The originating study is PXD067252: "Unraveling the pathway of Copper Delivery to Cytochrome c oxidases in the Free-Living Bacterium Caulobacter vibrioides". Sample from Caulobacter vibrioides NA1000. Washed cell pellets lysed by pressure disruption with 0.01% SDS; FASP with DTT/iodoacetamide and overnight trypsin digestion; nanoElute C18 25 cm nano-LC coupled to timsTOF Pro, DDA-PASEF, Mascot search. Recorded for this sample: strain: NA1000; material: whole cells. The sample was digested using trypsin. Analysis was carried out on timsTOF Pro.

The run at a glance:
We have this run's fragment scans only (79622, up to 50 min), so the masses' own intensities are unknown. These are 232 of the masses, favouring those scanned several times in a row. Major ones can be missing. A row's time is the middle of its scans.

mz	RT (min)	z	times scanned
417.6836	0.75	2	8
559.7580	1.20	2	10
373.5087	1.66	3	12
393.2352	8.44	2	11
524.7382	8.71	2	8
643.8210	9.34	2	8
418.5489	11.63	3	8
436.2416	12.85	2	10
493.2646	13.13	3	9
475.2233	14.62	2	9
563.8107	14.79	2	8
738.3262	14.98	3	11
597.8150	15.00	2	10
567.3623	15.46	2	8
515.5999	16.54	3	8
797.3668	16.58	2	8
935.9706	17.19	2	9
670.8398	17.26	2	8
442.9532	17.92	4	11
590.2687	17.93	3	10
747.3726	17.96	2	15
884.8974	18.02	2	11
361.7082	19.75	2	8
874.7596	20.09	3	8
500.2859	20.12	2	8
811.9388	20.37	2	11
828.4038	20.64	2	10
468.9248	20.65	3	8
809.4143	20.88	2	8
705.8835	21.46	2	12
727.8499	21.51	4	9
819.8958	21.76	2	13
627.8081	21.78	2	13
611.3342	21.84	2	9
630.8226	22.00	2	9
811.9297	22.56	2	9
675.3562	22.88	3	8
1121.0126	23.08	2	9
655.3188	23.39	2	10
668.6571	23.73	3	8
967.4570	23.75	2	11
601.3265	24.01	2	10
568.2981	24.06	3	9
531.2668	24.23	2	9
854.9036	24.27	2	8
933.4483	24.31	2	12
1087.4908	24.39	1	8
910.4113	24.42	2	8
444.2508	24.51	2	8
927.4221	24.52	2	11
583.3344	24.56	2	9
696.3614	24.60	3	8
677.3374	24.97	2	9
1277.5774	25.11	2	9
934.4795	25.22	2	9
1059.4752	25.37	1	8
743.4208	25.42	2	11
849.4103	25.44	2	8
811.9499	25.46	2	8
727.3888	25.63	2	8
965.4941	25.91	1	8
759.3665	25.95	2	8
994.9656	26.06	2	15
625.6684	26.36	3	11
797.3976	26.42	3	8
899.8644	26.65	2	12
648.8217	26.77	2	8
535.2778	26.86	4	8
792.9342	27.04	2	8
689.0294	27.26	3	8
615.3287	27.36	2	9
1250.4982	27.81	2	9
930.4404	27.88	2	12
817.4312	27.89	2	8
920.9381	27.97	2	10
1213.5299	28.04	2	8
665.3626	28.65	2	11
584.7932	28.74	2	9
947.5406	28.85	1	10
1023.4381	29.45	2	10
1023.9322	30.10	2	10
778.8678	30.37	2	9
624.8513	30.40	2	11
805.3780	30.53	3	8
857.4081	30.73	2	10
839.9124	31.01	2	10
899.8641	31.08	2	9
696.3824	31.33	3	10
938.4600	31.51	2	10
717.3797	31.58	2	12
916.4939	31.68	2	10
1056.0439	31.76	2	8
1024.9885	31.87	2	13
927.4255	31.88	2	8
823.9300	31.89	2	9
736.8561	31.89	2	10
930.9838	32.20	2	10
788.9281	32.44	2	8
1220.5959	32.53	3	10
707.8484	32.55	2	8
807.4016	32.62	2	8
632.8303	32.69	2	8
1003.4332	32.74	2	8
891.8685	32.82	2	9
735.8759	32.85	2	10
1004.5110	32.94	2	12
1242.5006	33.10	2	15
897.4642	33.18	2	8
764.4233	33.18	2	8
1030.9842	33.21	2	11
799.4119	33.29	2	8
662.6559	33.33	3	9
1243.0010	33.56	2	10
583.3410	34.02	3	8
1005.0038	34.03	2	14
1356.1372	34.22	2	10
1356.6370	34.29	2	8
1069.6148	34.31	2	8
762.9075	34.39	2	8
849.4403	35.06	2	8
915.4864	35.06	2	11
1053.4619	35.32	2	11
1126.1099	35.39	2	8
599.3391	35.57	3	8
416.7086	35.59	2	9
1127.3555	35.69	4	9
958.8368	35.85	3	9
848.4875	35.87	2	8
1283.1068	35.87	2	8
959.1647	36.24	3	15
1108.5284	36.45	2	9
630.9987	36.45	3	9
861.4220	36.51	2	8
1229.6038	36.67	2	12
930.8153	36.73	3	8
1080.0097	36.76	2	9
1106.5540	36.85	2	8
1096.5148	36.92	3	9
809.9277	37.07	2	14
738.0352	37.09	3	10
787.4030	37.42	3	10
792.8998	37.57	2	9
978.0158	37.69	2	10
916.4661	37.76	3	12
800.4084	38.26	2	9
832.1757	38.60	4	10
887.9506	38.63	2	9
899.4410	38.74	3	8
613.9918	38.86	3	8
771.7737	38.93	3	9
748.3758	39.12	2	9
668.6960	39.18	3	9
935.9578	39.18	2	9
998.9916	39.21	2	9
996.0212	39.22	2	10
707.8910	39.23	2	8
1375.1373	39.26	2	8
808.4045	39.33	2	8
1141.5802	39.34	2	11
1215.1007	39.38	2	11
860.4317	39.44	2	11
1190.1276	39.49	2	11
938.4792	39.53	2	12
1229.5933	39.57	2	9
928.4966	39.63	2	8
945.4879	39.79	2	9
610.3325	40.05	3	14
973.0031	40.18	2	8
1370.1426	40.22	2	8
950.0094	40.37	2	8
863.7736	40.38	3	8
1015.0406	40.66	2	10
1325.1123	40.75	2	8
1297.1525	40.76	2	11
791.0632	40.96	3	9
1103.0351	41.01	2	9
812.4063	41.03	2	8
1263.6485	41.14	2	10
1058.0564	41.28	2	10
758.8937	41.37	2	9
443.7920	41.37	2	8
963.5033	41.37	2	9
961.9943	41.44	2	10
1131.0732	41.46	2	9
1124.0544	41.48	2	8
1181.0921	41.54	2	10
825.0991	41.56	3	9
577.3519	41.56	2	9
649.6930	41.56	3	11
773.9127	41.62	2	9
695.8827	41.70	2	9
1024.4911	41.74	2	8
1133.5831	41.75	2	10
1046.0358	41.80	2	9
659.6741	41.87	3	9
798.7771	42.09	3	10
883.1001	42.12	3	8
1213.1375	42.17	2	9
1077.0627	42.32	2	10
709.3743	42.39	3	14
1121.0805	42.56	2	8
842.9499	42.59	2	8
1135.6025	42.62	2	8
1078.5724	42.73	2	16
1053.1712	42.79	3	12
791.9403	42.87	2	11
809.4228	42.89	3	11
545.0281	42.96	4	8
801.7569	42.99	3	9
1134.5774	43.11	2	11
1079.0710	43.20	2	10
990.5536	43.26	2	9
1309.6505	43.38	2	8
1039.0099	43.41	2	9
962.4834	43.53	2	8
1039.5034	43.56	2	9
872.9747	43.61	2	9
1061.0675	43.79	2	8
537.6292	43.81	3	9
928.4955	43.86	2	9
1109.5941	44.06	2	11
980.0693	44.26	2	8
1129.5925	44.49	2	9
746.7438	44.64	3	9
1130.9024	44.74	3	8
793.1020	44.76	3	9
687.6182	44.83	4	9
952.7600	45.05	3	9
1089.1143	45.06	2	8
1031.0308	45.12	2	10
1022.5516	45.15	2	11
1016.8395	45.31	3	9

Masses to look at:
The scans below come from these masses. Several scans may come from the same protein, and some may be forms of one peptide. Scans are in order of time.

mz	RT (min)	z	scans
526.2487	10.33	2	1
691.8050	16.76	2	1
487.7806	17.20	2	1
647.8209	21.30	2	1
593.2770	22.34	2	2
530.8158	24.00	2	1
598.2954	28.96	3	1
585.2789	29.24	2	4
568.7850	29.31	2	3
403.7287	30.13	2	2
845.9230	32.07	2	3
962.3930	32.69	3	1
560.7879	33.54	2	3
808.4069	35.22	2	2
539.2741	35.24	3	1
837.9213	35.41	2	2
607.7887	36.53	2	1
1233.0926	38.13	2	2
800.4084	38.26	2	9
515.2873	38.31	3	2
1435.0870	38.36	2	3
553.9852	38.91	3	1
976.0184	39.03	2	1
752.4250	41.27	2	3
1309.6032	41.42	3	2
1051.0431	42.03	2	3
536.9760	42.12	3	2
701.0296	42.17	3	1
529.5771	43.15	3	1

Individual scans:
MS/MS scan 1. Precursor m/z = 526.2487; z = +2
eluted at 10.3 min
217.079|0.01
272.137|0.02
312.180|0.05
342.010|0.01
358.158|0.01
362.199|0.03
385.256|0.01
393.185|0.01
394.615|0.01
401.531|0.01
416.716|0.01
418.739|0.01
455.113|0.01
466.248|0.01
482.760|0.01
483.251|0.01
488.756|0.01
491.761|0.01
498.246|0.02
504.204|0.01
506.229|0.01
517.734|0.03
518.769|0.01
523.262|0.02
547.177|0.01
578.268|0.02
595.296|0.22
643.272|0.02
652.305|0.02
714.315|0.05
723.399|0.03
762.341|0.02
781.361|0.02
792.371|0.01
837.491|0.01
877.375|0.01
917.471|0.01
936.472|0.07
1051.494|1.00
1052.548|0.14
Ions assigned: y4 at 523.262 | y5 +E at 652.305 | y7 +RQ at 936.472 | b2 +DR at 272.137 | b5 +QEN at 643.272 | b6 +A at 714.315 | b7 +Y at 877.375 | y4-NH3 at 506.229 | y6-H2O at 762.341 | precursor-NH3++ at 517.734 | precursor at 1051.494
Assignment: DRQENAYR
Chance of being right: 90%
Not ruled out: none in contention
Protein: Dehydratase, IlvD/Edd family (CC_1421, Q9A8D3)

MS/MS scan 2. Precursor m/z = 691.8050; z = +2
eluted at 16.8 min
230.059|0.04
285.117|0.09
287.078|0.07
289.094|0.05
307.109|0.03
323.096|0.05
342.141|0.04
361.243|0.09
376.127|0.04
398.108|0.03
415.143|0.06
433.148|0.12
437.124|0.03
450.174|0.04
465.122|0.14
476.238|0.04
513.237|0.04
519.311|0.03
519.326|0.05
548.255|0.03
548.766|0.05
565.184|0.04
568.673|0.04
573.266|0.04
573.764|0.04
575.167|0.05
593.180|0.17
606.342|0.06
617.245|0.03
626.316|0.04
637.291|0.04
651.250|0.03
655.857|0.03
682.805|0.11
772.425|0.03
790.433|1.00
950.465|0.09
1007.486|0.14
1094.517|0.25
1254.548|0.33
Ions assigned: y3 +TLK at 361.243 | y5 +SA at 519.311 | y6 +S at 606.342 | y8 +PS at 790.433 | y9 +C[Carbamidomethyl] at 950.465 | y10 +G at 1007.486 | y11 +S at 1094.517 | y12 +C[Carbamidomethyl] at 1254.548 | b3 +GAC[Carbamidomethyl] at 289.094 | b4 +S at 376.127 | b5 +G at 433.148 | b6 +C[Carbamidomethyl] at 593.180 | y8-H2O at 772.425 | b5-H2O at 415.143 | b6-H2O at 575.167 | a6 at 565.184 | precursor-H2O++ at 682.805 | int. C[Carbamidomethyl]SGC[Carbamidomethyl] at 465.122
Assignment: GAC[Carbamidomethyl]SGC[Carbamidomethyl]PSSSATLK
Chance of being right: 99%
Not ruled out: none in contention
Protein: Mitochondrial-type Fe-S cluster assembly protein NFU (CCNA_00060, A0A0H3C5V1)

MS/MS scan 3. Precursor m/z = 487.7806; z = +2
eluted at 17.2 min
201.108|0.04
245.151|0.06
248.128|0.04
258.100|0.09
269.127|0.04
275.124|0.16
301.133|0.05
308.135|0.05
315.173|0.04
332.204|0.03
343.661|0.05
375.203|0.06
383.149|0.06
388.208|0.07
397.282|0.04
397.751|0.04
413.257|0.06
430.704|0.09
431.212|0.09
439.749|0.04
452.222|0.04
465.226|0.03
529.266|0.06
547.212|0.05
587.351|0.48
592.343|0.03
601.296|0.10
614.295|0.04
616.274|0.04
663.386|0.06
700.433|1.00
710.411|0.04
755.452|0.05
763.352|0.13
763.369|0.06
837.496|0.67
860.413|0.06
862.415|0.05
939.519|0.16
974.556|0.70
Ions assigned: y3 +AER at 375.203 | y5 +VL at 587.351 | y6 +L at 700.433 | y7 +H at 837.496 | b2 +HH at 275.124 | b3 +L at 388.208 | precursor at 974.556 | int. LVLA at 397.282
Assignment: HHLVLAER
Chance of being right: 98%
Not ruled out: none in contention
Protein: Dehydratase, IlvD/Edd family (CC_1421, Q9A8D3)

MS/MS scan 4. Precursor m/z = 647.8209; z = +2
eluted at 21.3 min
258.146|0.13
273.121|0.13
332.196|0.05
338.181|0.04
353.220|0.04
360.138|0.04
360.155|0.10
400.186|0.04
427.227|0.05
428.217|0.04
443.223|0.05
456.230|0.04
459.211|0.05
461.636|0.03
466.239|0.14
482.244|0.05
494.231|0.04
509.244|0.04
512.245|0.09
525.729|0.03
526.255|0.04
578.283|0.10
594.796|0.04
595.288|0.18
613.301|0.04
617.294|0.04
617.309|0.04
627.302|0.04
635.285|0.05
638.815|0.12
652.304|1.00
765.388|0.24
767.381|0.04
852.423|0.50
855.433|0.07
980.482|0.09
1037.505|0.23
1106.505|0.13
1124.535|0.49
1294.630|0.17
Ions assigned: y2 +YR at 338.181 | y3 +Q at 466.239 | y4 +E at 595.288 | y5 +G at 652.304 | y6 +I at 765.388 | y7 +S at 852.423 | y8 +Q at 980.482 | y9 +G at 1037.505 | y10 +S at 1124.535 | b3 +AVS at 258.146 | b5 +GQ at 443.223 | y5-NH3 at 635.285 | y10-H2O at 1106.505 | b6-H2O at 512.245 | precursor-H2O++ at 638.815 | int. SGQ at 273.121 | int. SGQS at 360.155 | int. IGEQ at 428.217
Assignment: AVSGQSIGEQYR
Chance of being right: 99%
Not ruled out: none in contention
Protein: Dehydratase, IlvD/Edd family (CC_1421, Q9A8D3)

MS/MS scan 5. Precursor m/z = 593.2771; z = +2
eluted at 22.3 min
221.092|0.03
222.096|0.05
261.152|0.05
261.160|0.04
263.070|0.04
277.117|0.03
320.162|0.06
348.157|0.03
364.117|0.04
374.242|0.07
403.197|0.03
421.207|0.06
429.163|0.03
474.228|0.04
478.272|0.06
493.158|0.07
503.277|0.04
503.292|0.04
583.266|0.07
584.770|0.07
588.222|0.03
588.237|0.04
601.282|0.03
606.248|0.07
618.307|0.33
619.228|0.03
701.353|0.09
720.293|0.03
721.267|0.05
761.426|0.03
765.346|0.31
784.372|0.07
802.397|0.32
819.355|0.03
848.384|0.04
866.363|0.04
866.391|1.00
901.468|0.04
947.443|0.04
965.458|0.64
Ions assigned: y2 +NK at 261.152 | y3 +L at 374.242 | y4 +E at 503.277 | y5 +D at 618.307 | y6 +M[Oxidation] at 765.346 | y7 +T at 866.391 | y8 +V at 965.458 | b2 +GY at 221.092 | b3 +V at 320.162 | b4 +T at 421.207 | y5-NH3 at 601.282 | y7-CH4SO at 802.397 | y7-H2O at 848.384 | y8-H2O at 947.443 | y8-H2O++ at 474.228 | b4-H2O at 403.197 | precursor-NH3++ at 584.770 | int. M[Oxidation]D at 263.070 | int. VTM[Oxidation] at 348.157 | int. TM[Oxidation]D at 364.117 | int. TM[Oxidation]DE at 493.158
Assignment: GYVTM[Oxidation]DELNK
Chance of being right: 99%
Not ruled out: none in contention
Protein: RNA polymerase sigma factor RpoD (rpoD, P52324)

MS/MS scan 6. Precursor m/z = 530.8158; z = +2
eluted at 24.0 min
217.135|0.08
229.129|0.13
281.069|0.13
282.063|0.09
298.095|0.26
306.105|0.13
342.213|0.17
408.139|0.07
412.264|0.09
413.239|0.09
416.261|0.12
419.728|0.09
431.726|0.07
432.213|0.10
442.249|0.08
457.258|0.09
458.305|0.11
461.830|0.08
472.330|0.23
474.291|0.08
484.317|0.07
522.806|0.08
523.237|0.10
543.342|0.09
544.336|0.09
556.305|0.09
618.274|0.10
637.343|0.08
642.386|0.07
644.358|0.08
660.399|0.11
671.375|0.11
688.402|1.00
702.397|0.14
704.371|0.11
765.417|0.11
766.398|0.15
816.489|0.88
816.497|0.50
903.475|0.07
Ions assigned: y4 at 472.330 | y6 +SE at 688.402 | y7 +K at 816.497 | b6 at 702.397 | y2-NH3 at 229.129 | y3-NH3 at 342.213 | y6-NH3 at 671.375 | b4-H2O at 442.249 | a2 at 217.135
Assignment: MIKSELIAR
Chance of being right: 99%
Not ruled out: none in contention
Protein: Integration host factor subunit beta (ihfB, B8H6A5)

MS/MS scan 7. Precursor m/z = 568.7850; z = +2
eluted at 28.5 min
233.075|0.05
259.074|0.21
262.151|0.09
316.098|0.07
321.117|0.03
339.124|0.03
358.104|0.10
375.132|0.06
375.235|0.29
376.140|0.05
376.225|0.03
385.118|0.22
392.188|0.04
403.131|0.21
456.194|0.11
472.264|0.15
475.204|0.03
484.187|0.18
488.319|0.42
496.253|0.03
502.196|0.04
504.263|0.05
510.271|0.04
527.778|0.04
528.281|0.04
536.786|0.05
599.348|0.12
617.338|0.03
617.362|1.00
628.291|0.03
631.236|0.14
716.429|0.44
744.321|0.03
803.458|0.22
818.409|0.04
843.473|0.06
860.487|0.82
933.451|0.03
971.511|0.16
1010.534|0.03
Ions assigned: y2 +SR at 262.151 | y3 +L at 375.235 | y4 +L at 488.319 | y5 +E at 617.362 | y6 +V at 716.429 | y7 +S at 803.458 | y8 +G at 860.487 | y9++ +M[Oxidation] at 504.263 | y5-H2O at 599.348 | y9-CH4SO++ at 472.264 | b2-H2O at 259.074 | b3-H2O at 316.098 | b4-H2O at 403.131 | b5-H2O at 502.196 | b6-H2O at 631.236 | b7-H2O at 744.321 | precursor-CH4SO++ at 536.786
Assignment: EM[Oxidation]GSVELLSR
Chance of being right: 99%
Not ruled out: none in contention
Protein: RNA polymerase sigma factor RpoD (rpoD, P52324)

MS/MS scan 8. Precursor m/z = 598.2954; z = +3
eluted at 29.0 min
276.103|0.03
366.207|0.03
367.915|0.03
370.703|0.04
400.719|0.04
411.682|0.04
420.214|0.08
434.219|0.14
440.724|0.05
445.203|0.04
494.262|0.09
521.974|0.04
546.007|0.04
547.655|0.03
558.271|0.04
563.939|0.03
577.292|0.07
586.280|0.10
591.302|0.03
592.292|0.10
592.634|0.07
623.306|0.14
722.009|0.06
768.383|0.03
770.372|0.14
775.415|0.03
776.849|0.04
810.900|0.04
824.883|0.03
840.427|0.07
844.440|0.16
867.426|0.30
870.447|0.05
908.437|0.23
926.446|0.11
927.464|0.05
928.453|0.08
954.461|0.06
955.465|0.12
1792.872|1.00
Ions assigned: y4 at 494.262 | y5 +E at 623.306 | y6 +F at 770.372 | y7 +P at 867.426 | y7++ at 434.219 | y8 +S at 954.461 | b7 at 768.383 | b8++ +A at 420.214 | b9 +S at 926.446 | b9-H2O at 908.437 | precursor-H2O+++ at 592.292 | precursor at 1792.872
Assignment: IKHM[Oxidation]QGGASPFEAFEK
Chance of being right: 80%
Not ruled out: IKHMQGGSSPFEAFEK (10%)
More than one peptide fits the precursor and some of the fragments.
Protein: Signal peptide peptidase A (sppA, A0A0H3C8B4), if the peptide is right

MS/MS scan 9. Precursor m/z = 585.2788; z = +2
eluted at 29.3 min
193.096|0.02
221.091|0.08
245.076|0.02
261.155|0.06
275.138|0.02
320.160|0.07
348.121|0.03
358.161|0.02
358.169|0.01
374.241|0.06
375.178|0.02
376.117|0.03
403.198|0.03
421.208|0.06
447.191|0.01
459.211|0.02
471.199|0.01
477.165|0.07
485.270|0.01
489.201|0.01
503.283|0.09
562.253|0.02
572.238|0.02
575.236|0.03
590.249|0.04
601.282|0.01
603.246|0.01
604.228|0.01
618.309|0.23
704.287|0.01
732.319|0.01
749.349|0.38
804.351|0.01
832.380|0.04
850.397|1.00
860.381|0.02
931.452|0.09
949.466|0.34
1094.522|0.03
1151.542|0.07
Relative to scan 5, the neutral mass is about 16.00 Da lighter. Shared peaks include that scan's b2, b3, b4, y2, y3, y4 and y5. Moved by the same mass: that scan's y6 to 749.349, y7 to 850.397, y8 to 949.466.
Ions assigned: y2 +NK at 261.155 | y3 +L at 374.241 | y4 +E at 503.283 | y5 +D at 618.309 | y6 +M at 749.349 | y6++ at 375.178 | y7 +T at 850.397 | y8 +V at 949.466 | b2 +GY at 221.091 | b3 +V at 320.160 | b4 +T at 421.208 | y4-H2O at 485.270 | y5-NH3 at 601.282 | y6-NH3 at 732.319 | y7-H2O at 832.380 | y8-H2O at 931.452 | y9-H2O at 1094.522 | b4-H2O at 403.198 | a2 at 193.096 | int. DE at 245.076 | int. TMD at 348.121 | int. DEL at 358.161 | int. MDE at 376.117 | int. VTMD at 447.191 | int. TMDE at 477.165 | int. MDEL at 489.201
Assignment: GYVTMDELNK
Chance of being right: 99%
Not ruled out: none in contention
Protein: RNA polymerase sigma factor RpoD (rpoD, P52324)

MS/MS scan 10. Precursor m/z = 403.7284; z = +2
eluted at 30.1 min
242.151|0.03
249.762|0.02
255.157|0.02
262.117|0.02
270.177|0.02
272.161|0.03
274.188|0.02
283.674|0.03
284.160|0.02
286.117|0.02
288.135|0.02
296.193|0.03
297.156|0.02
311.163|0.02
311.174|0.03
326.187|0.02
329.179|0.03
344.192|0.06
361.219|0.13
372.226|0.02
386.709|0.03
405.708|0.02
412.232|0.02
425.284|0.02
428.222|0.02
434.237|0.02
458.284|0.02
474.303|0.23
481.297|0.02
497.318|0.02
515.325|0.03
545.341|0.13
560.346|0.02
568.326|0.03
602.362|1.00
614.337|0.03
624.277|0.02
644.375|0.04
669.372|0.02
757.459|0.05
Ions assigned: y2 +VR at 274.188 | y3 +S at 361.219 | y4 +L at 474.303 | y5 +A at 545.341 | y6 +G at 602.362 | b3 +GFG at 262.117 | y3-NH3 at 344.192 | int. GAL at 242.151 | int. ALS at 272.161
Assignment: GFGALSVR
Chance of being right: 99%
Not ruled out: none in contention
Protein: Integration host factor subunit beta (ihfB, B8H6A5)

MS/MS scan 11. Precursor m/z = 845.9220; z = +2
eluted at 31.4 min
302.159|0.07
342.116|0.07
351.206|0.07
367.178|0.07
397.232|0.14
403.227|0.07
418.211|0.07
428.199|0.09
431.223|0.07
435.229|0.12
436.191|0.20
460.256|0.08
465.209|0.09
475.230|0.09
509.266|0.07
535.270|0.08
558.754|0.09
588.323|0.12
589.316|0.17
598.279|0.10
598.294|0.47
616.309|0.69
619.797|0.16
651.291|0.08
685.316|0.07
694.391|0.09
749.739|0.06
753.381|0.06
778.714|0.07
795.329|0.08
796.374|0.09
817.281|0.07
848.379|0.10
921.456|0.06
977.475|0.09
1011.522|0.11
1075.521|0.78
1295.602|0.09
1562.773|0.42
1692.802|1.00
Ions assigned: y3 +NM[Oxidation]R at 436.191 | y4 +V at 535.270 | y8 at 921.456 | y10 +PG at 1075.521 | y11++ +Y at 619.797 | y12 +G at 1295.602 | y14++ +PI at 753.381 | y15 +G at 1562.773 | b7 at 616.309 | y10-CH4SO at 1011.522 | b6-H2O at 435.229 | b7-H2O at 598.294
Assignment: GAGPIGYPGSAEVVNM[Oxidation]R
Chance of being right: 90%
Not ruled out: none in contention
Protein: Dehydratase, IlvD/Edd family (CC_1421, Q9A8D3)

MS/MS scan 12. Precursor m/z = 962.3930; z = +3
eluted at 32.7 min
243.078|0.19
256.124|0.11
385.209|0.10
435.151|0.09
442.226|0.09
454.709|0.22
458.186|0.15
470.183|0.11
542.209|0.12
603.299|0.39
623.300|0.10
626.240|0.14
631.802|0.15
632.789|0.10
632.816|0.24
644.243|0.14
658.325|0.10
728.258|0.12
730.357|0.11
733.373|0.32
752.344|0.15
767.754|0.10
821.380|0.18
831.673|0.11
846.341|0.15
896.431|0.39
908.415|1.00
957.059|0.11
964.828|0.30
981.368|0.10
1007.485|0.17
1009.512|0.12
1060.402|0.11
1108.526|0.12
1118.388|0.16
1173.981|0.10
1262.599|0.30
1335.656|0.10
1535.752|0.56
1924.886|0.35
Ions assigned: y5 at 603.299 | y7 +AM[Oxidation] at 821.380 | y8 +S at 908.415 | y8++ at 454.709 | y9 +V at 1007.485 | y10 +T at 1108.526 | y12 +GP at 1262.599 | y12++ at 631.802 | b5 at 458.186 | b7 +GE at 644.243 | b11 at 1118.388 | y12-NH3++ at 623.300 | y13-H2O++ at 658.325 | b7-H2O at 626.240 | int. PTVS at 385.209 | int. FDDG at 435.151
Assignment: AEGAEGEDEDDFDDGAGPTVSAM[Oxidation]EGELR
Chance of being right: 90%
Not ruled out: none in contention
Protein: RNA polymerase sigma factor RpoD (rpoD, P52324)

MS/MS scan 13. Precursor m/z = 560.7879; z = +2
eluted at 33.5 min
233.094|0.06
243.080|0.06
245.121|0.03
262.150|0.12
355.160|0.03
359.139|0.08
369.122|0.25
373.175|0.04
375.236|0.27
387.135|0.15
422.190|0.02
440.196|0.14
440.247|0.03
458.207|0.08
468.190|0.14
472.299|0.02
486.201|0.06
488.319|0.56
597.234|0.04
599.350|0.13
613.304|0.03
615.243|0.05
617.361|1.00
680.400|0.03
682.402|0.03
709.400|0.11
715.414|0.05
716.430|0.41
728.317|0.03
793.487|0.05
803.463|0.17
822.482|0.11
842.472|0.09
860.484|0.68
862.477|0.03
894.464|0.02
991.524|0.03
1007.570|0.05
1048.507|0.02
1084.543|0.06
Relative to scan 7, this peptide measures about 15.99 Da lighter. The peaks in common include scan 7's y2, y3, y4, y5, y6, y7 and y8.
Ions assigned: y2 +SR at 262.150 | y3 +L at 375.236 | y4 +L at 488.319 | y5 +E at 617.361 | y6 +V at 716.430 | y7 +S at 803.463 | y8 +G at 860.484 | y9 +M at 991.524 | y5-H2O at 599.350 | y8-H2O at 842.472 | b2-H2O at 243.080 | b4-H2O at 387.135 | b5-H2O at 486.201 | b6-H2O at 615.243 | a2 at 233.094 | int. GSVE at 373.175
Assignment: EMGSVELLSR
Chance of being right: 99%
Not ruled out: none in contention
Protein: RNA polymerase sigma factor RpoD (rpoD, P52324)

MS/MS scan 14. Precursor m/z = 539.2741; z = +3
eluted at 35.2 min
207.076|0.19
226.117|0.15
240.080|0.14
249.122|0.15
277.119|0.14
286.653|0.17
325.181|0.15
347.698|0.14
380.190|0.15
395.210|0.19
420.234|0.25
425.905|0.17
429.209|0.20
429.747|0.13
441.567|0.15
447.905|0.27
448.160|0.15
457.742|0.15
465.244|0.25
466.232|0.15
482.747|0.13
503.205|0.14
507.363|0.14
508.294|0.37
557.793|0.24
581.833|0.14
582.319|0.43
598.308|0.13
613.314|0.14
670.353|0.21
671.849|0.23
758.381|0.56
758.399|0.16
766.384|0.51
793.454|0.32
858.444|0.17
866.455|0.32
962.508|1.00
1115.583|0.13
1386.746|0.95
Ions assigned: y4++ at 286.653 | y5 +W at 758.381 | y9++ at 557.793 | y11++ +PQ at 670.353 | b2 +FE at 277.119 | b8 at 858.444 | y6-CH4SO at 793.454 | y10-NH3++ at 613.314 | a2 at 249.122
Assignment: FEPQTGVVWLHM[Oxidation]R
Chance of being right: 90%
Not ruled out: none in contention
Protein: Mitochondrial-type Fe-S cluster assembly protein NFU (CCNA_00060, A0A0H3C5V1)

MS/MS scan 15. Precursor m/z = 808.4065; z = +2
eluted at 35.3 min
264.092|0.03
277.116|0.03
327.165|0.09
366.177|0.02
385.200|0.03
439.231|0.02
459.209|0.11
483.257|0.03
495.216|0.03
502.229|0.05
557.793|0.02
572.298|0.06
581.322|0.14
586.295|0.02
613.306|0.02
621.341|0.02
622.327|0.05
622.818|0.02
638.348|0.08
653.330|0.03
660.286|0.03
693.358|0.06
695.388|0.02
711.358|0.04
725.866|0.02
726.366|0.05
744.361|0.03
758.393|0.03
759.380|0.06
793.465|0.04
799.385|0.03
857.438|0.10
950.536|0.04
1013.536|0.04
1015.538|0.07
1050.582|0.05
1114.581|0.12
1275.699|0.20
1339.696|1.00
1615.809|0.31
Ions assigned: y3 +HM[Oxidation]R at 459.209 | y4 +L at 572.298 | y6 +VW at 857.438 | y8 +GV at 1013.536 | y9 +T at 1114.581 | y9++ at 557.793 | y11 +PQ at 1339.696 | b2 +FE at 277.116 | b4 +PQ at 502.229 | b6 +TG at 660.286 | b7 +V at 759.380 | y9-CH4SO at 1050.582 | y10-NH3++ at 613.306 | y11-CH4SO at 1275.699 | y12-H2O++ at 725.866 | y12-NH3++ at 726.366 | precursor at 1615.809 | int. PQT at 327.165 | int. PQTGV at 483.257
Assignment: FEPQTGVVWLHM[Oxidation]R
Chance of being right: 99%
Not ruled out: none in contention
Protein: Mitochondrial-type Fe-S cluster assembly protein NFU (CCNA_00060, A0A0H3C5V1)

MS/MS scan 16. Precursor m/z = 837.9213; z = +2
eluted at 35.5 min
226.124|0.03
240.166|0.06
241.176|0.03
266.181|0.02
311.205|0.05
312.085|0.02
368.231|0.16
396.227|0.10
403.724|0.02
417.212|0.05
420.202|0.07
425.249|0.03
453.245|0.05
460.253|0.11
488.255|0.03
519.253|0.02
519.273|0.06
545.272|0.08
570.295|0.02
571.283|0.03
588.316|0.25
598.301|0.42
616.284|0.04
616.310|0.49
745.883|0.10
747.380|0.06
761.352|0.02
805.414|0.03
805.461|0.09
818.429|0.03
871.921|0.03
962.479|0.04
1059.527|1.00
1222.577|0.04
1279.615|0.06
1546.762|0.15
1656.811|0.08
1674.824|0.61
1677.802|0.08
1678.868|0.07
Against scan 11, the neutral mass is about 16.00 Da lighter. Recurring here: scan 11's b7. Shifted by that mass: that scan's y4 to 519.273, y10 to 1059.527, y12 to 1279.615, y15 to 1546.762.
Ions assigned: y3 +NMR at 420.202 | y4 +V at 519.273 | y6 +EV at 747.380 | y7 +A at 818.429 | y9 +GS at 962.479 | y10 +P at 1059.527 | y11 +Y at 1222.577 | y12 +G at 1279.615 | y15 +GPI at 1546.762 | b5 at 396.227 | b6 +G at 453.245 | b7 +Y at 616.310 | b7-H2O at 598.301 | a5 at 368.231 | a6 at 425.249 | a7 at 588.316 | precursor at 1674.824
Assignment: GAGPIGYPGSAEVVNMR
Chance of being right: 99%
Not ruled out: none in contention
Protein: Dehydratase, IlvD/Edd family (CC_1421, Q9A8D3)

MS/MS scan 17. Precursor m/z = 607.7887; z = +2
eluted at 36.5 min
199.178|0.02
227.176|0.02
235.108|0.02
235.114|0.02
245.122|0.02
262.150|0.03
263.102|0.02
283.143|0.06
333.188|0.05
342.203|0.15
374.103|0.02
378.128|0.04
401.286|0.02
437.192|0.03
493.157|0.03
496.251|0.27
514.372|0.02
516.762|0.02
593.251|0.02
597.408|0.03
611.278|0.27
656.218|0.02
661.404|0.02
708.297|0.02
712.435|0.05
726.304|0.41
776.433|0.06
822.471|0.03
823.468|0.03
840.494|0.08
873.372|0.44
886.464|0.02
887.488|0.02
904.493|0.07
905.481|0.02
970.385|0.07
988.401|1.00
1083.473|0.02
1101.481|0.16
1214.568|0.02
Ions assigned: y2 +SR at 262.150 | y3 +A at 333.188 | y4 +Y at 496.251 | y5 +D at 611.278 | y6 +D at 726.304 | y7 +F at 873.372 | y7++ at 437.192 | y8 +D at 988.401 | y9 +L at 1101.481 | b2 +LL at 227.176 | b3 +D at 342.203 | y2-NH3 at 245.122 | y6-H2O at 708.297 | y8-H2O at 970.385 | y9-H2O at 1083.473 | a2 at 199.178 | precursor at 1214.568 | int. YA at 235.108 | int. DF at 263.102 | int. DFD at 378.128 | int. DFDD at 493.157
Assignment: LLDFDDYASR
Chance of being right: 50%
Not ruled out: LIDFDDYASR (50%)
The sequence fits with Ile and with Leu.
Protein: Signal peptide peptidase A (sppA, A0A0H3C8B4)
Likely also present: FYQDM[Oxidation]LLIR/2 at m/z 607.81, with y3 at 401.286 | y4 at 514.372 | y5 at 661.404 | y6 at 776.433 | y7 at 904.493

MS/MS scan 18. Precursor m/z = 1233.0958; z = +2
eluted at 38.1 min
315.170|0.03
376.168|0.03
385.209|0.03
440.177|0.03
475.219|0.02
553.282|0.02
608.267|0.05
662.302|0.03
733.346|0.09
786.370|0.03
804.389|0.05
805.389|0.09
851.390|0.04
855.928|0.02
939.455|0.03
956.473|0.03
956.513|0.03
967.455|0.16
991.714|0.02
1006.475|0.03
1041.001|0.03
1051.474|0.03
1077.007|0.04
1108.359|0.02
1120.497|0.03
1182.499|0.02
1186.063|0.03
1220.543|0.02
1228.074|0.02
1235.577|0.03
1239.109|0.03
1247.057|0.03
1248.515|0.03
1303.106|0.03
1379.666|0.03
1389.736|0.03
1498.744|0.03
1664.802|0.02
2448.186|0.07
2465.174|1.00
Ions assigned: y7 at 956.513 | y12 at 1498.744 | y18++ at 1041.001 | b4 at 385.209 | b8 at 733.346 | b9 +A at 804.389 | b10 +Y at 967.455 | y7-NH3 at 939.455 | b9-H2O at 786.370 | precursor at 2465.174
Assignment: ALEAAGGYAYPESQTPWQEIQR
Chance of being right: 60%
Not ruled out: anything else (40%)
Protein: Dehydratase, IlvD/Edd family (CC_1421, Q9A8D3), if the peptide is right

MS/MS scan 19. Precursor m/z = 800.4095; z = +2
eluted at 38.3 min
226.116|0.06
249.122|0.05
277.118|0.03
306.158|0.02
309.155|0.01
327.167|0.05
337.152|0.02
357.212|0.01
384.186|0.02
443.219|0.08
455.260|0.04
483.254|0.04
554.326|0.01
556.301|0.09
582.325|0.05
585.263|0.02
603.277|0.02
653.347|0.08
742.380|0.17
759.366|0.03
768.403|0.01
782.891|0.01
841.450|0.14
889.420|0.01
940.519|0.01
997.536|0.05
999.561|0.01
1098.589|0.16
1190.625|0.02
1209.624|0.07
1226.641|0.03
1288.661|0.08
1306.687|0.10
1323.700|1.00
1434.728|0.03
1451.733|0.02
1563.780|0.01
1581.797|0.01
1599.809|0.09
Relative to scan 15, this peptide measures about 15.99 Da lighter. Recurring here: that scan's b2 and b7. Moved by the same mass: scan 15's y3 to 443.219, y4 to 556.301, y6 to 841.450, y8 to 997.536, y9 to 1098.589.
Ions assigned: y2 +MR at 306.158 | y3 +H at 443.219 | y4 +L at 556.301 | y5 +W at 742.380 | y6 +V at 841.450 | y7 +V at 940.519 | y8 +G at 997.536 | y9 +T at 1098.589 | y10 +Q at 1226.641 | y11 +P at 1323.700 | b2 +FE at 277.118 | b5 +PQT at 603.277 | b7 +GV at 759.366 | y10-NH3 at 1209.624 | y11-H2O++ at 653.347 | y12-H2O at 1434.728 | b5-H2O at 585.263 | a2 at 249.122 | precursor at 1599.809 | int. PQ at 226.116 | int. PQT-H2O at 309.155 | int. PQT at 327.167 | int. TGVV at 357.212 | int. PQTG at 384.186 | int. PQTGV at 483.254 | int. PQTGVV at 582.325
Assignment: FEPQTGVVWLHMR
Chance of being right: 99%
Not ruled out: none in contention
Protein: Mitochondrial-type Fe-S cluster assembly protein NFU (CCNA_00060, A0A0H3C5V1)

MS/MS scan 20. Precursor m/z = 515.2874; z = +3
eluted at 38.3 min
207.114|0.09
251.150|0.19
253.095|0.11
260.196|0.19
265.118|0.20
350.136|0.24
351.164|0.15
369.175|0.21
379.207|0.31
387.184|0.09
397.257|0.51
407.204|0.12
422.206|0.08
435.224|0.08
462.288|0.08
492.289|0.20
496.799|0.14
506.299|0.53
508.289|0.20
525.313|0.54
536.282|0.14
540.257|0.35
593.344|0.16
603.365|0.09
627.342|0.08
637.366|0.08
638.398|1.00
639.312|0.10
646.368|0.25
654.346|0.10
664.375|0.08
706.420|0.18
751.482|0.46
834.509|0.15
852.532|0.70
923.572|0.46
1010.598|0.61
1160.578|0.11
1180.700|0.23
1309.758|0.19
Ions assigned: y2 +LK at 260.196 | y3 +H at 397.257 | y4 +Q at 525.313 | y5 +I at 638.398 | y6 +I at 751.482 | y7 +T at 852.532 | y8 +A at 923.572 | y8++ at 462.288 | y9 +S at 1010.598 | y11 +GL at 1180.700 | y12 +E at 1309.758 | y4-NH3 at 508.289 | y7-H2O at 834.509 | y9-H2O++ at 496.799 | y12-H2O++ at 646.368 | a2 at 207.114 | int. HL at 251.150 | int. YEG at 350.136 | int. IQH at 379.207 | int. EGLS at 387.184 | int. IIQH at 492.289
Assignment: AYEGLSATIIQHLK
Chance of being right: 99%
Not ruled out: none in contention
Protein: RNA polymerase sigma factor RpoD (rpoD, P52324)

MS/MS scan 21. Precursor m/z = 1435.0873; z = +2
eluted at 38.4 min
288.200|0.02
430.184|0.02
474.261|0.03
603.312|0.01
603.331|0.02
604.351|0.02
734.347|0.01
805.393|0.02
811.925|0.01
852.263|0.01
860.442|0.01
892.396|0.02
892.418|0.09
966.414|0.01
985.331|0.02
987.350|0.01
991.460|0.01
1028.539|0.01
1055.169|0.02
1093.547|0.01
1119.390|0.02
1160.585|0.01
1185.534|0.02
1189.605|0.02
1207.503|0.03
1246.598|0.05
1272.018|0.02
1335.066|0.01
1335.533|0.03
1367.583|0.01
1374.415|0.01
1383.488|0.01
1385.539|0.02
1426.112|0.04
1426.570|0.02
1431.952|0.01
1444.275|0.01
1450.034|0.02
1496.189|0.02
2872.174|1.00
Relative to scan 12, this peptide measures about 16.00 Da lighter. Recurring here: scan 12's y5. Shifted by that mass: scan 12's y7 to 805.393, y8 to 892.418, y12 to 1246.598.
Ions assigned: y2 +LR at 288.200 | y4 +GE at 474.261 | y5 +E at 603.312 | y6 +M at 734.347 | y7 +A at 805.393 | y8 +S at 892.418 | y11 +PTV at 1189.605 | y12 +G at 1246.598 | y26++ at 1335.066 | b10-H2O at 985.331 | precursor-NH3++ at 1426.570
Assignment: AEGAEGEDEDDFDDGAGPTVSAMEGELR
Chance of being right: 90%
Not ruled out: none in contention
Protein: RNA polymerase sigma factor RpoD (rpoD, P52324)

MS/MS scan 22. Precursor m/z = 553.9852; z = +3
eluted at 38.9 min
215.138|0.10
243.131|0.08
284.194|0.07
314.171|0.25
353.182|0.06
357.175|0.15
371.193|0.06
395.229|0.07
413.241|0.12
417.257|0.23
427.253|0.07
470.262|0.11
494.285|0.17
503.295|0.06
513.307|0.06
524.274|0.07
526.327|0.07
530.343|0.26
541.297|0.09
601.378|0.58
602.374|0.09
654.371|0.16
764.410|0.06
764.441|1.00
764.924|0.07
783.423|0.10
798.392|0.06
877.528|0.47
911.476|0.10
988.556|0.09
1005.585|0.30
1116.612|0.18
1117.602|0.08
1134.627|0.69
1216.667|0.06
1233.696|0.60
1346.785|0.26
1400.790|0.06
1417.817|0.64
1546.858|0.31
Ions assigned: y3 +NKR at 417.257 | y4 +I at 530.343 | y5 +A at 601.378 | y6 +Y at 764.441 | y7 +L at 877.528 | y8 +Q at 1005.585 | y8++ at 503.295 | y9 +E at 1134.627 | y10 +V at 1233.696 | y11 +L at 1346.785 | y12 +A at 1417.817 | y13 +E at 1546.858 | b2 +IE at 243.131 | b3 +A at 314.171 | b4 +L at 427.253 | b5 +V at 526.327 | b7 +EQ at 783.423 | y8-NH3 at 988.556 | y9-H2O at 1116.612 | y9-NH3 at 1117.602 | y10-NH3 at 1216.667 | y12-NH3 at 1400.790 | y13-H2O++ at 764.924 | a2 at 215.138 | int. EQL-H2O at 353.182 | int. VEQ at 357.175 | int. EQL at 371.193 | int. EALV at 413.241 | int. LVEQ at 470.262
Assignment: IEALVEQLYAINKR
Chance of being right: 99%
Not ruled out: none in contention
Protein: RNA polymerase sigma factor RpoD (rpoD, P52324)

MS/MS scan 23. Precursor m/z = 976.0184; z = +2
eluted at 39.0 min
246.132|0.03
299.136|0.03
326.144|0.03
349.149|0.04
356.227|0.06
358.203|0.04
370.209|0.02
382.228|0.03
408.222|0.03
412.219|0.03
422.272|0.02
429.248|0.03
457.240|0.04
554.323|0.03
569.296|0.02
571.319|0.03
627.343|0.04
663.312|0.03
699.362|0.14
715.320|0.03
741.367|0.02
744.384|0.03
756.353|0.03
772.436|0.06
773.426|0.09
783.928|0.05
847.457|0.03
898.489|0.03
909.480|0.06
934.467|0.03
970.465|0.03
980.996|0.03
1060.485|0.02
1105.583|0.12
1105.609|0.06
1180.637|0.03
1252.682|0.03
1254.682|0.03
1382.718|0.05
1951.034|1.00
Ions assigned: y8 at 909.480 | y10 +PV at 1105.609 | y11 +F at 1252.682 | b6 at 457.240 | b8 +LE at 699.362 | a6 at 429.248 | precursor at 1951.034
Assignment: SAGGIALEFPVHPIQETGK
Chance of being right: 60%
Not ruled out: anything else (40%)
Protein: Dehydratase, IlvD/Edd family (CC_1421, Q9A8D3), if the peptide is right

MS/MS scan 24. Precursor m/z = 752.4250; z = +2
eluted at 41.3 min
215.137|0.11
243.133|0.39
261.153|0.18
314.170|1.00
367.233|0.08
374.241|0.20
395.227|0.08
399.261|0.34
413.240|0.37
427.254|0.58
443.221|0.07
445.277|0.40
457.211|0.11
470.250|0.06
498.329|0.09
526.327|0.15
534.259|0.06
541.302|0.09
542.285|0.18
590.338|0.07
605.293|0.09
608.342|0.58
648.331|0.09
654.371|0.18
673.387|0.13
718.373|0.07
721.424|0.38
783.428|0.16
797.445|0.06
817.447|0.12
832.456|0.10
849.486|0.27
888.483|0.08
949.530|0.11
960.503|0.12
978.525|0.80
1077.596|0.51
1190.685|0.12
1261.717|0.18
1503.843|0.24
Against scan 22, this peptide measures about 156.10 Da lighter. Recurring here: scan 22's b2, b3, b4, b5 and b7. Shifted by that mass: scan 22's y3 to 261.153 (y2 here), y4 to 374.241 (y3 here), y5 to 445.277 (y4 here), y6 to 608.342 (y5 here), y7 to 721.424 (y6 here).
Ions assigned: y2 +NK at 261.153 | y3 +I at 374.241 | y4 +A at 445.277 | y5 +Y at 608.342 | y6 +L at 721.424 | y7 +Q at 849.486 | y8 +E at 978.525 | y9 +V at 1077.596 | y10 +L at 1190.685 | y11 +A at 1261.717 | b2 +IE at 243.133 | b3 +A at 314.170 | b4 +L at 427.254 | b5 +V at 526.327 | b7 +EQ at 783.428 | y7-NH3 at 832.456 | y8-H2O at 960.503 | a2 at 215.137 | a4 at 399.261 | a5 at 498.329 | precursor at 1503.843 | int. EALV at 413.240 | int. EQLY at 534.259
Assignment: IEALVEQLYAINK
Chance of being right: 99%
Not ruled out: none in contention
Protein: RNA polymerase sigma factor RpoD (rpoD, P52324)

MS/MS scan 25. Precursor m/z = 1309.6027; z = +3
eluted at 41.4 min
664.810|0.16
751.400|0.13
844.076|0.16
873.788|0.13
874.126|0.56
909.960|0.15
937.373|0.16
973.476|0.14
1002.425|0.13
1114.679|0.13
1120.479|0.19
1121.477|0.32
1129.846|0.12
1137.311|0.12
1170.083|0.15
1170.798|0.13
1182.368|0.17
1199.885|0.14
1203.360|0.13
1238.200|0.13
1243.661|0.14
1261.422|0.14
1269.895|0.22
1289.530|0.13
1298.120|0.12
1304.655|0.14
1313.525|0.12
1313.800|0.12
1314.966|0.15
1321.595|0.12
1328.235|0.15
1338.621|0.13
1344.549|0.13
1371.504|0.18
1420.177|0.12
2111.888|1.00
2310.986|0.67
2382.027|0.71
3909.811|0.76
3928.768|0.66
Ions assigned: y21 at 2111.888 | y22++ +Q at 1120.479 | y23 +A at 2310.986 | y24 +A at 2382.027
Assignment: EVIDLEGTYAAINGVAAQPAAEDDEGPAEPVDDEAGEAK
Chance of being right: 60%
Not ruled out: anything else (40%)
Protein: RNA polymerase sigma factor RpoD (rpoD, P52324), if the peptide is right

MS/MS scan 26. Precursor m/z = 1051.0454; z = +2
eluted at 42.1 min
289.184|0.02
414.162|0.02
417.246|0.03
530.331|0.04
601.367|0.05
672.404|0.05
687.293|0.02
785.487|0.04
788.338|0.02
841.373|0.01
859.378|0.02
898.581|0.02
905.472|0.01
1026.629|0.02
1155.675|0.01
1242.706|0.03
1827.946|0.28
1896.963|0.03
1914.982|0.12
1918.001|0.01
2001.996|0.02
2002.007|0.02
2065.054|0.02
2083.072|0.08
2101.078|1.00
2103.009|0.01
Ions assigned: y3 +AAK at 289.184 | y4 +Q at 417.246 | y5 +L at 530.331 | y6 +A at 601.367 | y7 +A at 672.404 | y8 +L at 785.487 | y9 +I at 898.581 | y10 +Q at 1026.629 | y11 +E at 1155.675 | y12 +S at 1242.706 | y19 at 1827.946 | y20 +S at 1914.982 | y21 +S at 2002.007 | b8 at 687.293 | b9 +T at 788.338 | b10 +A at 859.378 | y19-H2O++ at 905.472 | y20-H2O at 1896.963 | b10-H2O at 841.373 | precursor at 2101.078 | int. PGGSD at 414.162
Assignment: VSSPGGSDTASEQILAALQAAK
Chance of being right: 99%
Not ruled out: none in contention
Protein: Signal peptide peptidase A (sppA, A0A0H3C8B4)

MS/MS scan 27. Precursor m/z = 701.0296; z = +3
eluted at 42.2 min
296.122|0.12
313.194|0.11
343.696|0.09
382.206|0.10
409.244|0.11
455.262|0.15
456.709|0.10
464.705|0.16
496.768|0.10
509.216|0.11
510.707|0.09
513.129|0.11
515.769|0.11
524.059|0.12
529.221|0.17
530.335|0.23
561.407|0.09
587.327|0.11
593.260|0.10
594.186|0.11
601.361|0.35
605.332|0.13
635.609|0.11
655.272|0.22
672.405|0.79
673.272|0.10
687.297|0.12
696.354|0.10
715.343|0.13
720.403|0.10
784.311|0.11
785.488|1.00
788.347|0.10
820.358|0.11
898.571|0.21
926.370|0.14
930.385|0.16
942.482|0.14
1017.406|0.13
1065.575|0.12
The same neutral mass as scan 26, at another charge and at about the same time. The peaks in common include that scan's b8, b9, y5, y6, y7, y8 and y9.
Ions assigned: y5 at 530.335 | y6 +A at 601.361 | y7 +A at 672.405 | y8 +L at 785.488 | y9 +I at 898.571 | b8 at 687.297 | b9 +T at 788.347
Assignment: VSSPGGSDTASEQILAALQAAK
Chance of being right: 90%
Not ruled out: none in contention
Protein: Signal peptide peptidase A (sppA, A0A0H3C8B4)

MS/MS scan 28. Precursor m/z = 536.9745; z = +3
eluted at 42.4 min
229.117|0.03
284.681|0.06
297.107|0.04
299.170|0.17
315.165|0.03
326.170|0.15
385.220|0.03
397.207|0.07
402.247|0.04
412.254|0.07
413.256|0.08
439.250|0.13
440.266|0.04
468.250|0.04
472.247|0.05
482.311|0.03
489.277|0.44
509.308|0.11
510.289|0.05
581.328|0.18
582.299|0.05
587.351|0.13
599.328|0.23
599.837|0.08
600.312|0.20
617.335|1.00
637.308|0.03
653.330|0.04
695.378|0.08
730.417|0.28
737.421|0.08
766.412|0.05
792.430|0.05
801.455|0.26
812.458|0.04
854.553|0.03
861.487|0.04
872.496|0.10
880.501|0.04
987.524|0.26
Ions assigned: y3 +NLR at 402.247 | y4 +S at 489.277 | y5 +Q at 617.335 | y6 +I at 730.417 | y7 +A at 801.455 | y8 +A at 872.496 | y9 +D at 987.524 | y11++ +PI at 599.328 | b3 +NAI at 299.170 | b4 +L at 412.254 | b5 +P at 509.308 | b7 +ID at 737.421 | y3-NH3 at 385.220 | y4-NH3 at 472.247 | y5-NH3 at 600.312 | b9-H2O at 861.487 | int. ID at 229.117 | int. SNL at 315.165 | int. PID at 326.170 | int. PIDA at 397.207 | int. PIDAAI at 581.328
Assignment: NAILPIDAAIQSNLR
Chance of being right: 99%
Not ruled out: none in contention
Protein: RNA polymerase sigma factor RpoD (rpoD, P52324)

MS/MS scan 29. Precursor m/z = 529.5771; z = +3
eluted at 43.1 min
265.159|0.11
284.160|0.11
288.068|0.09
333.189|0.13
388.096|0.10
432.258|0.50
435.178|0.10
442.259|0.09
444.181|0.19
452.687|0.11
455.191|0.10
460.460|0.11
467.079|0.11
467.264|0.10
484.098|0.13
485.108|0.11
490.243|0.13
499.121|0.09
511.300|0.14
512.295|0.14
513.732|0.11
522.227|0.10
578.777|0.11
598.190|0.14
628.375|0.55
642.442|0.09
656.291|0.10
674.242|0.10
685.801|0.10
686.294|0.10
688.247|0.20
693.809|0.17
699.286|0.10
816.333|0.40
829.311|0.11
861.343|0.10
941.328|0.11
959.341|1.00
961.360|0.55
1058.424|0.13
Ions assigned: none
Assignment: none found

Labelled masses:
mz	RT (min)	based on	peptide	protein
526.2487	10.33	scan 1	DRQENAYR	Dehydratase, IlvD/Edd family (Q9A8D3)
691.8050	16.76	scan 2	GAC[Carbamidomethyl]SGC[Carbamidomethyl]PSSSATLK	Mitochondrial-type Fe-S cluster assembly protein NFU (A0A0H3C5V1)
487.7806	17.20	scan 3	HHLVLAER	Dehydratase, IlvD/Edd family (Q9A8D3)
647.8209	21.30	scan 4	AVSGQSIGEQYR	Dehydratase, IlvD/Edd family (Q9A8D3)
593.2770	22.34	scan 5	GYVTM[Oxidation]DELNK	rpoD
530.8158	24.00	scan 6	MIKSELIAR	ihfB
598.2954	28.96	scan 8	IKHM[Oxidation]QGGASPFEAFEK (uncertain)	sppA, if the peptide is right
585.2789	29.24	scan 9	GYVTMDELNK	rpoD
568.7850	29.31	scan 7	EM[Oxidation]GSVELLSR	rpoD
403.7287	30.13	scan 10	GFGALSVR	ihfB
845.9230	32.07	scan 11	GAGPIGYPGSAEVVNM[Oxidation]R	Dehydratase, IlvD/Edd family (Q9A8D3)
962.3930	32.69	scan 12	AEGAEGEDEDDFDDGAGPTVSAM[Oxidation]EGELR	rpoD
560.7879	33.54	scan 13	EMGSVELLSR	rpoD
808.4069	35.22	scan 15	FEPQTGVVWLHM[Oxidation]R	Mitochondrial-type Fe-S cluster assembly protein NFU (A0A0H3C5V1)
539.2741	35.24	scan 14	FEPQTGVVWLHM[Oxidation]R	Mitochondrial-type Fe-S cluster assembly protein NFU (A0A0H3C5V1)
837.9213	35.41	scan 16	GAGPIGYPGSAEVVNMR	Dehydratase, IlvD/Edd family (Q9A8D3)
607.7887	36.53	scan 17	LLDFDDYASR (I or L uncertain)	sppA
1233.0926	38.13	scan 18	ALEAAGGYAYPESQTPWQEIQR (uncertain)	Dehydratase, IlvD/Edd family (Q9A8D3), if the peptide is right
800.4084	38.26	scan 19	FEPQTGVVWLHMR	Mitochondrial-type Fe-S cluster assembly protein NFU (A0A0H3C5V1)
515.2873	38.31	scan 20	AYEGLSATIIQHLK	rpoD
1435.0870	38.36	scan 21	AEGAEGEDEDDFDDGAGPTVSAMEGELR	rpoD
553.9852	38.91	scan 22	IEALVEQLYAINKR	rpoD
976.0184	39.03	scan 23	SAGGIALEFPVHPIQETGK (uncertain)	Dehydratase, IlvD/Edd family (Q9A8D3), if the peptide is right
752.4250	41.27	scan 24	IEALVEQLYAINK	rpoD
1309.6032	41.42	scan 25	EVIDLEGTYAAINGVAAQPAAEDDEGPAEPVDDEAGEAK (uncertain)	rpoD, if the peptide is right
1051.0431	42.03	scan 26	VSSPGGSDTASEQILAALQAAK	sppA
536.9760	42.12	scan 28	NAILPIDAAIQSNLR	rpoD
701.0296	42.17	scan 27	VSSPGGSDTASEQILAALQAAK	sppA
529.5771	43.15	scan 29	unlabelled	-

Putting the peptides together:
- Scans 1, 3, 4, 11 and 16: 4 peptides of Dehydratase, IlvD/Edd family (CC_1421, Q9A8D3). These scans cover residues 65-72, 235-242, 351-362 and 455-471 of its 600 residues. Scans 18 and 23 may belong here too.
- Scans 2, 14, 15 and 19: 2 peptides of Mitochondrial-type Fe-S cluster assembly protein NFU (CCNA_00060, A0A0H3C5V1). These scans cover residues 143-169 of its 190 residues.
- Scans 5, 7, 9, 12, 13, 20, 21, 22, 24 and 28: 7 peptides of RNA polymerase sigma factor RpoD (rpoD, P52324). These scans cover residues 40-49, 121-130, 216-243, 284-297, 306-319 and 566-580 of its 652 residues. Scan 25 may belong here too.
- Scans 6 and 10: 2 peptides of Integration host factor subunit beta (ihfB, B8H6A5). These scans cover residues 1-9 and 47-54 of its 96 residues.
- Scans 17, 26 and 27: 2 peptides of Signal peptide peptidase A (sppA, A0A0H3C8B4). These scans cover residues 277-286 and 349-370 of its 594 residues. Scan 8 may belong here too.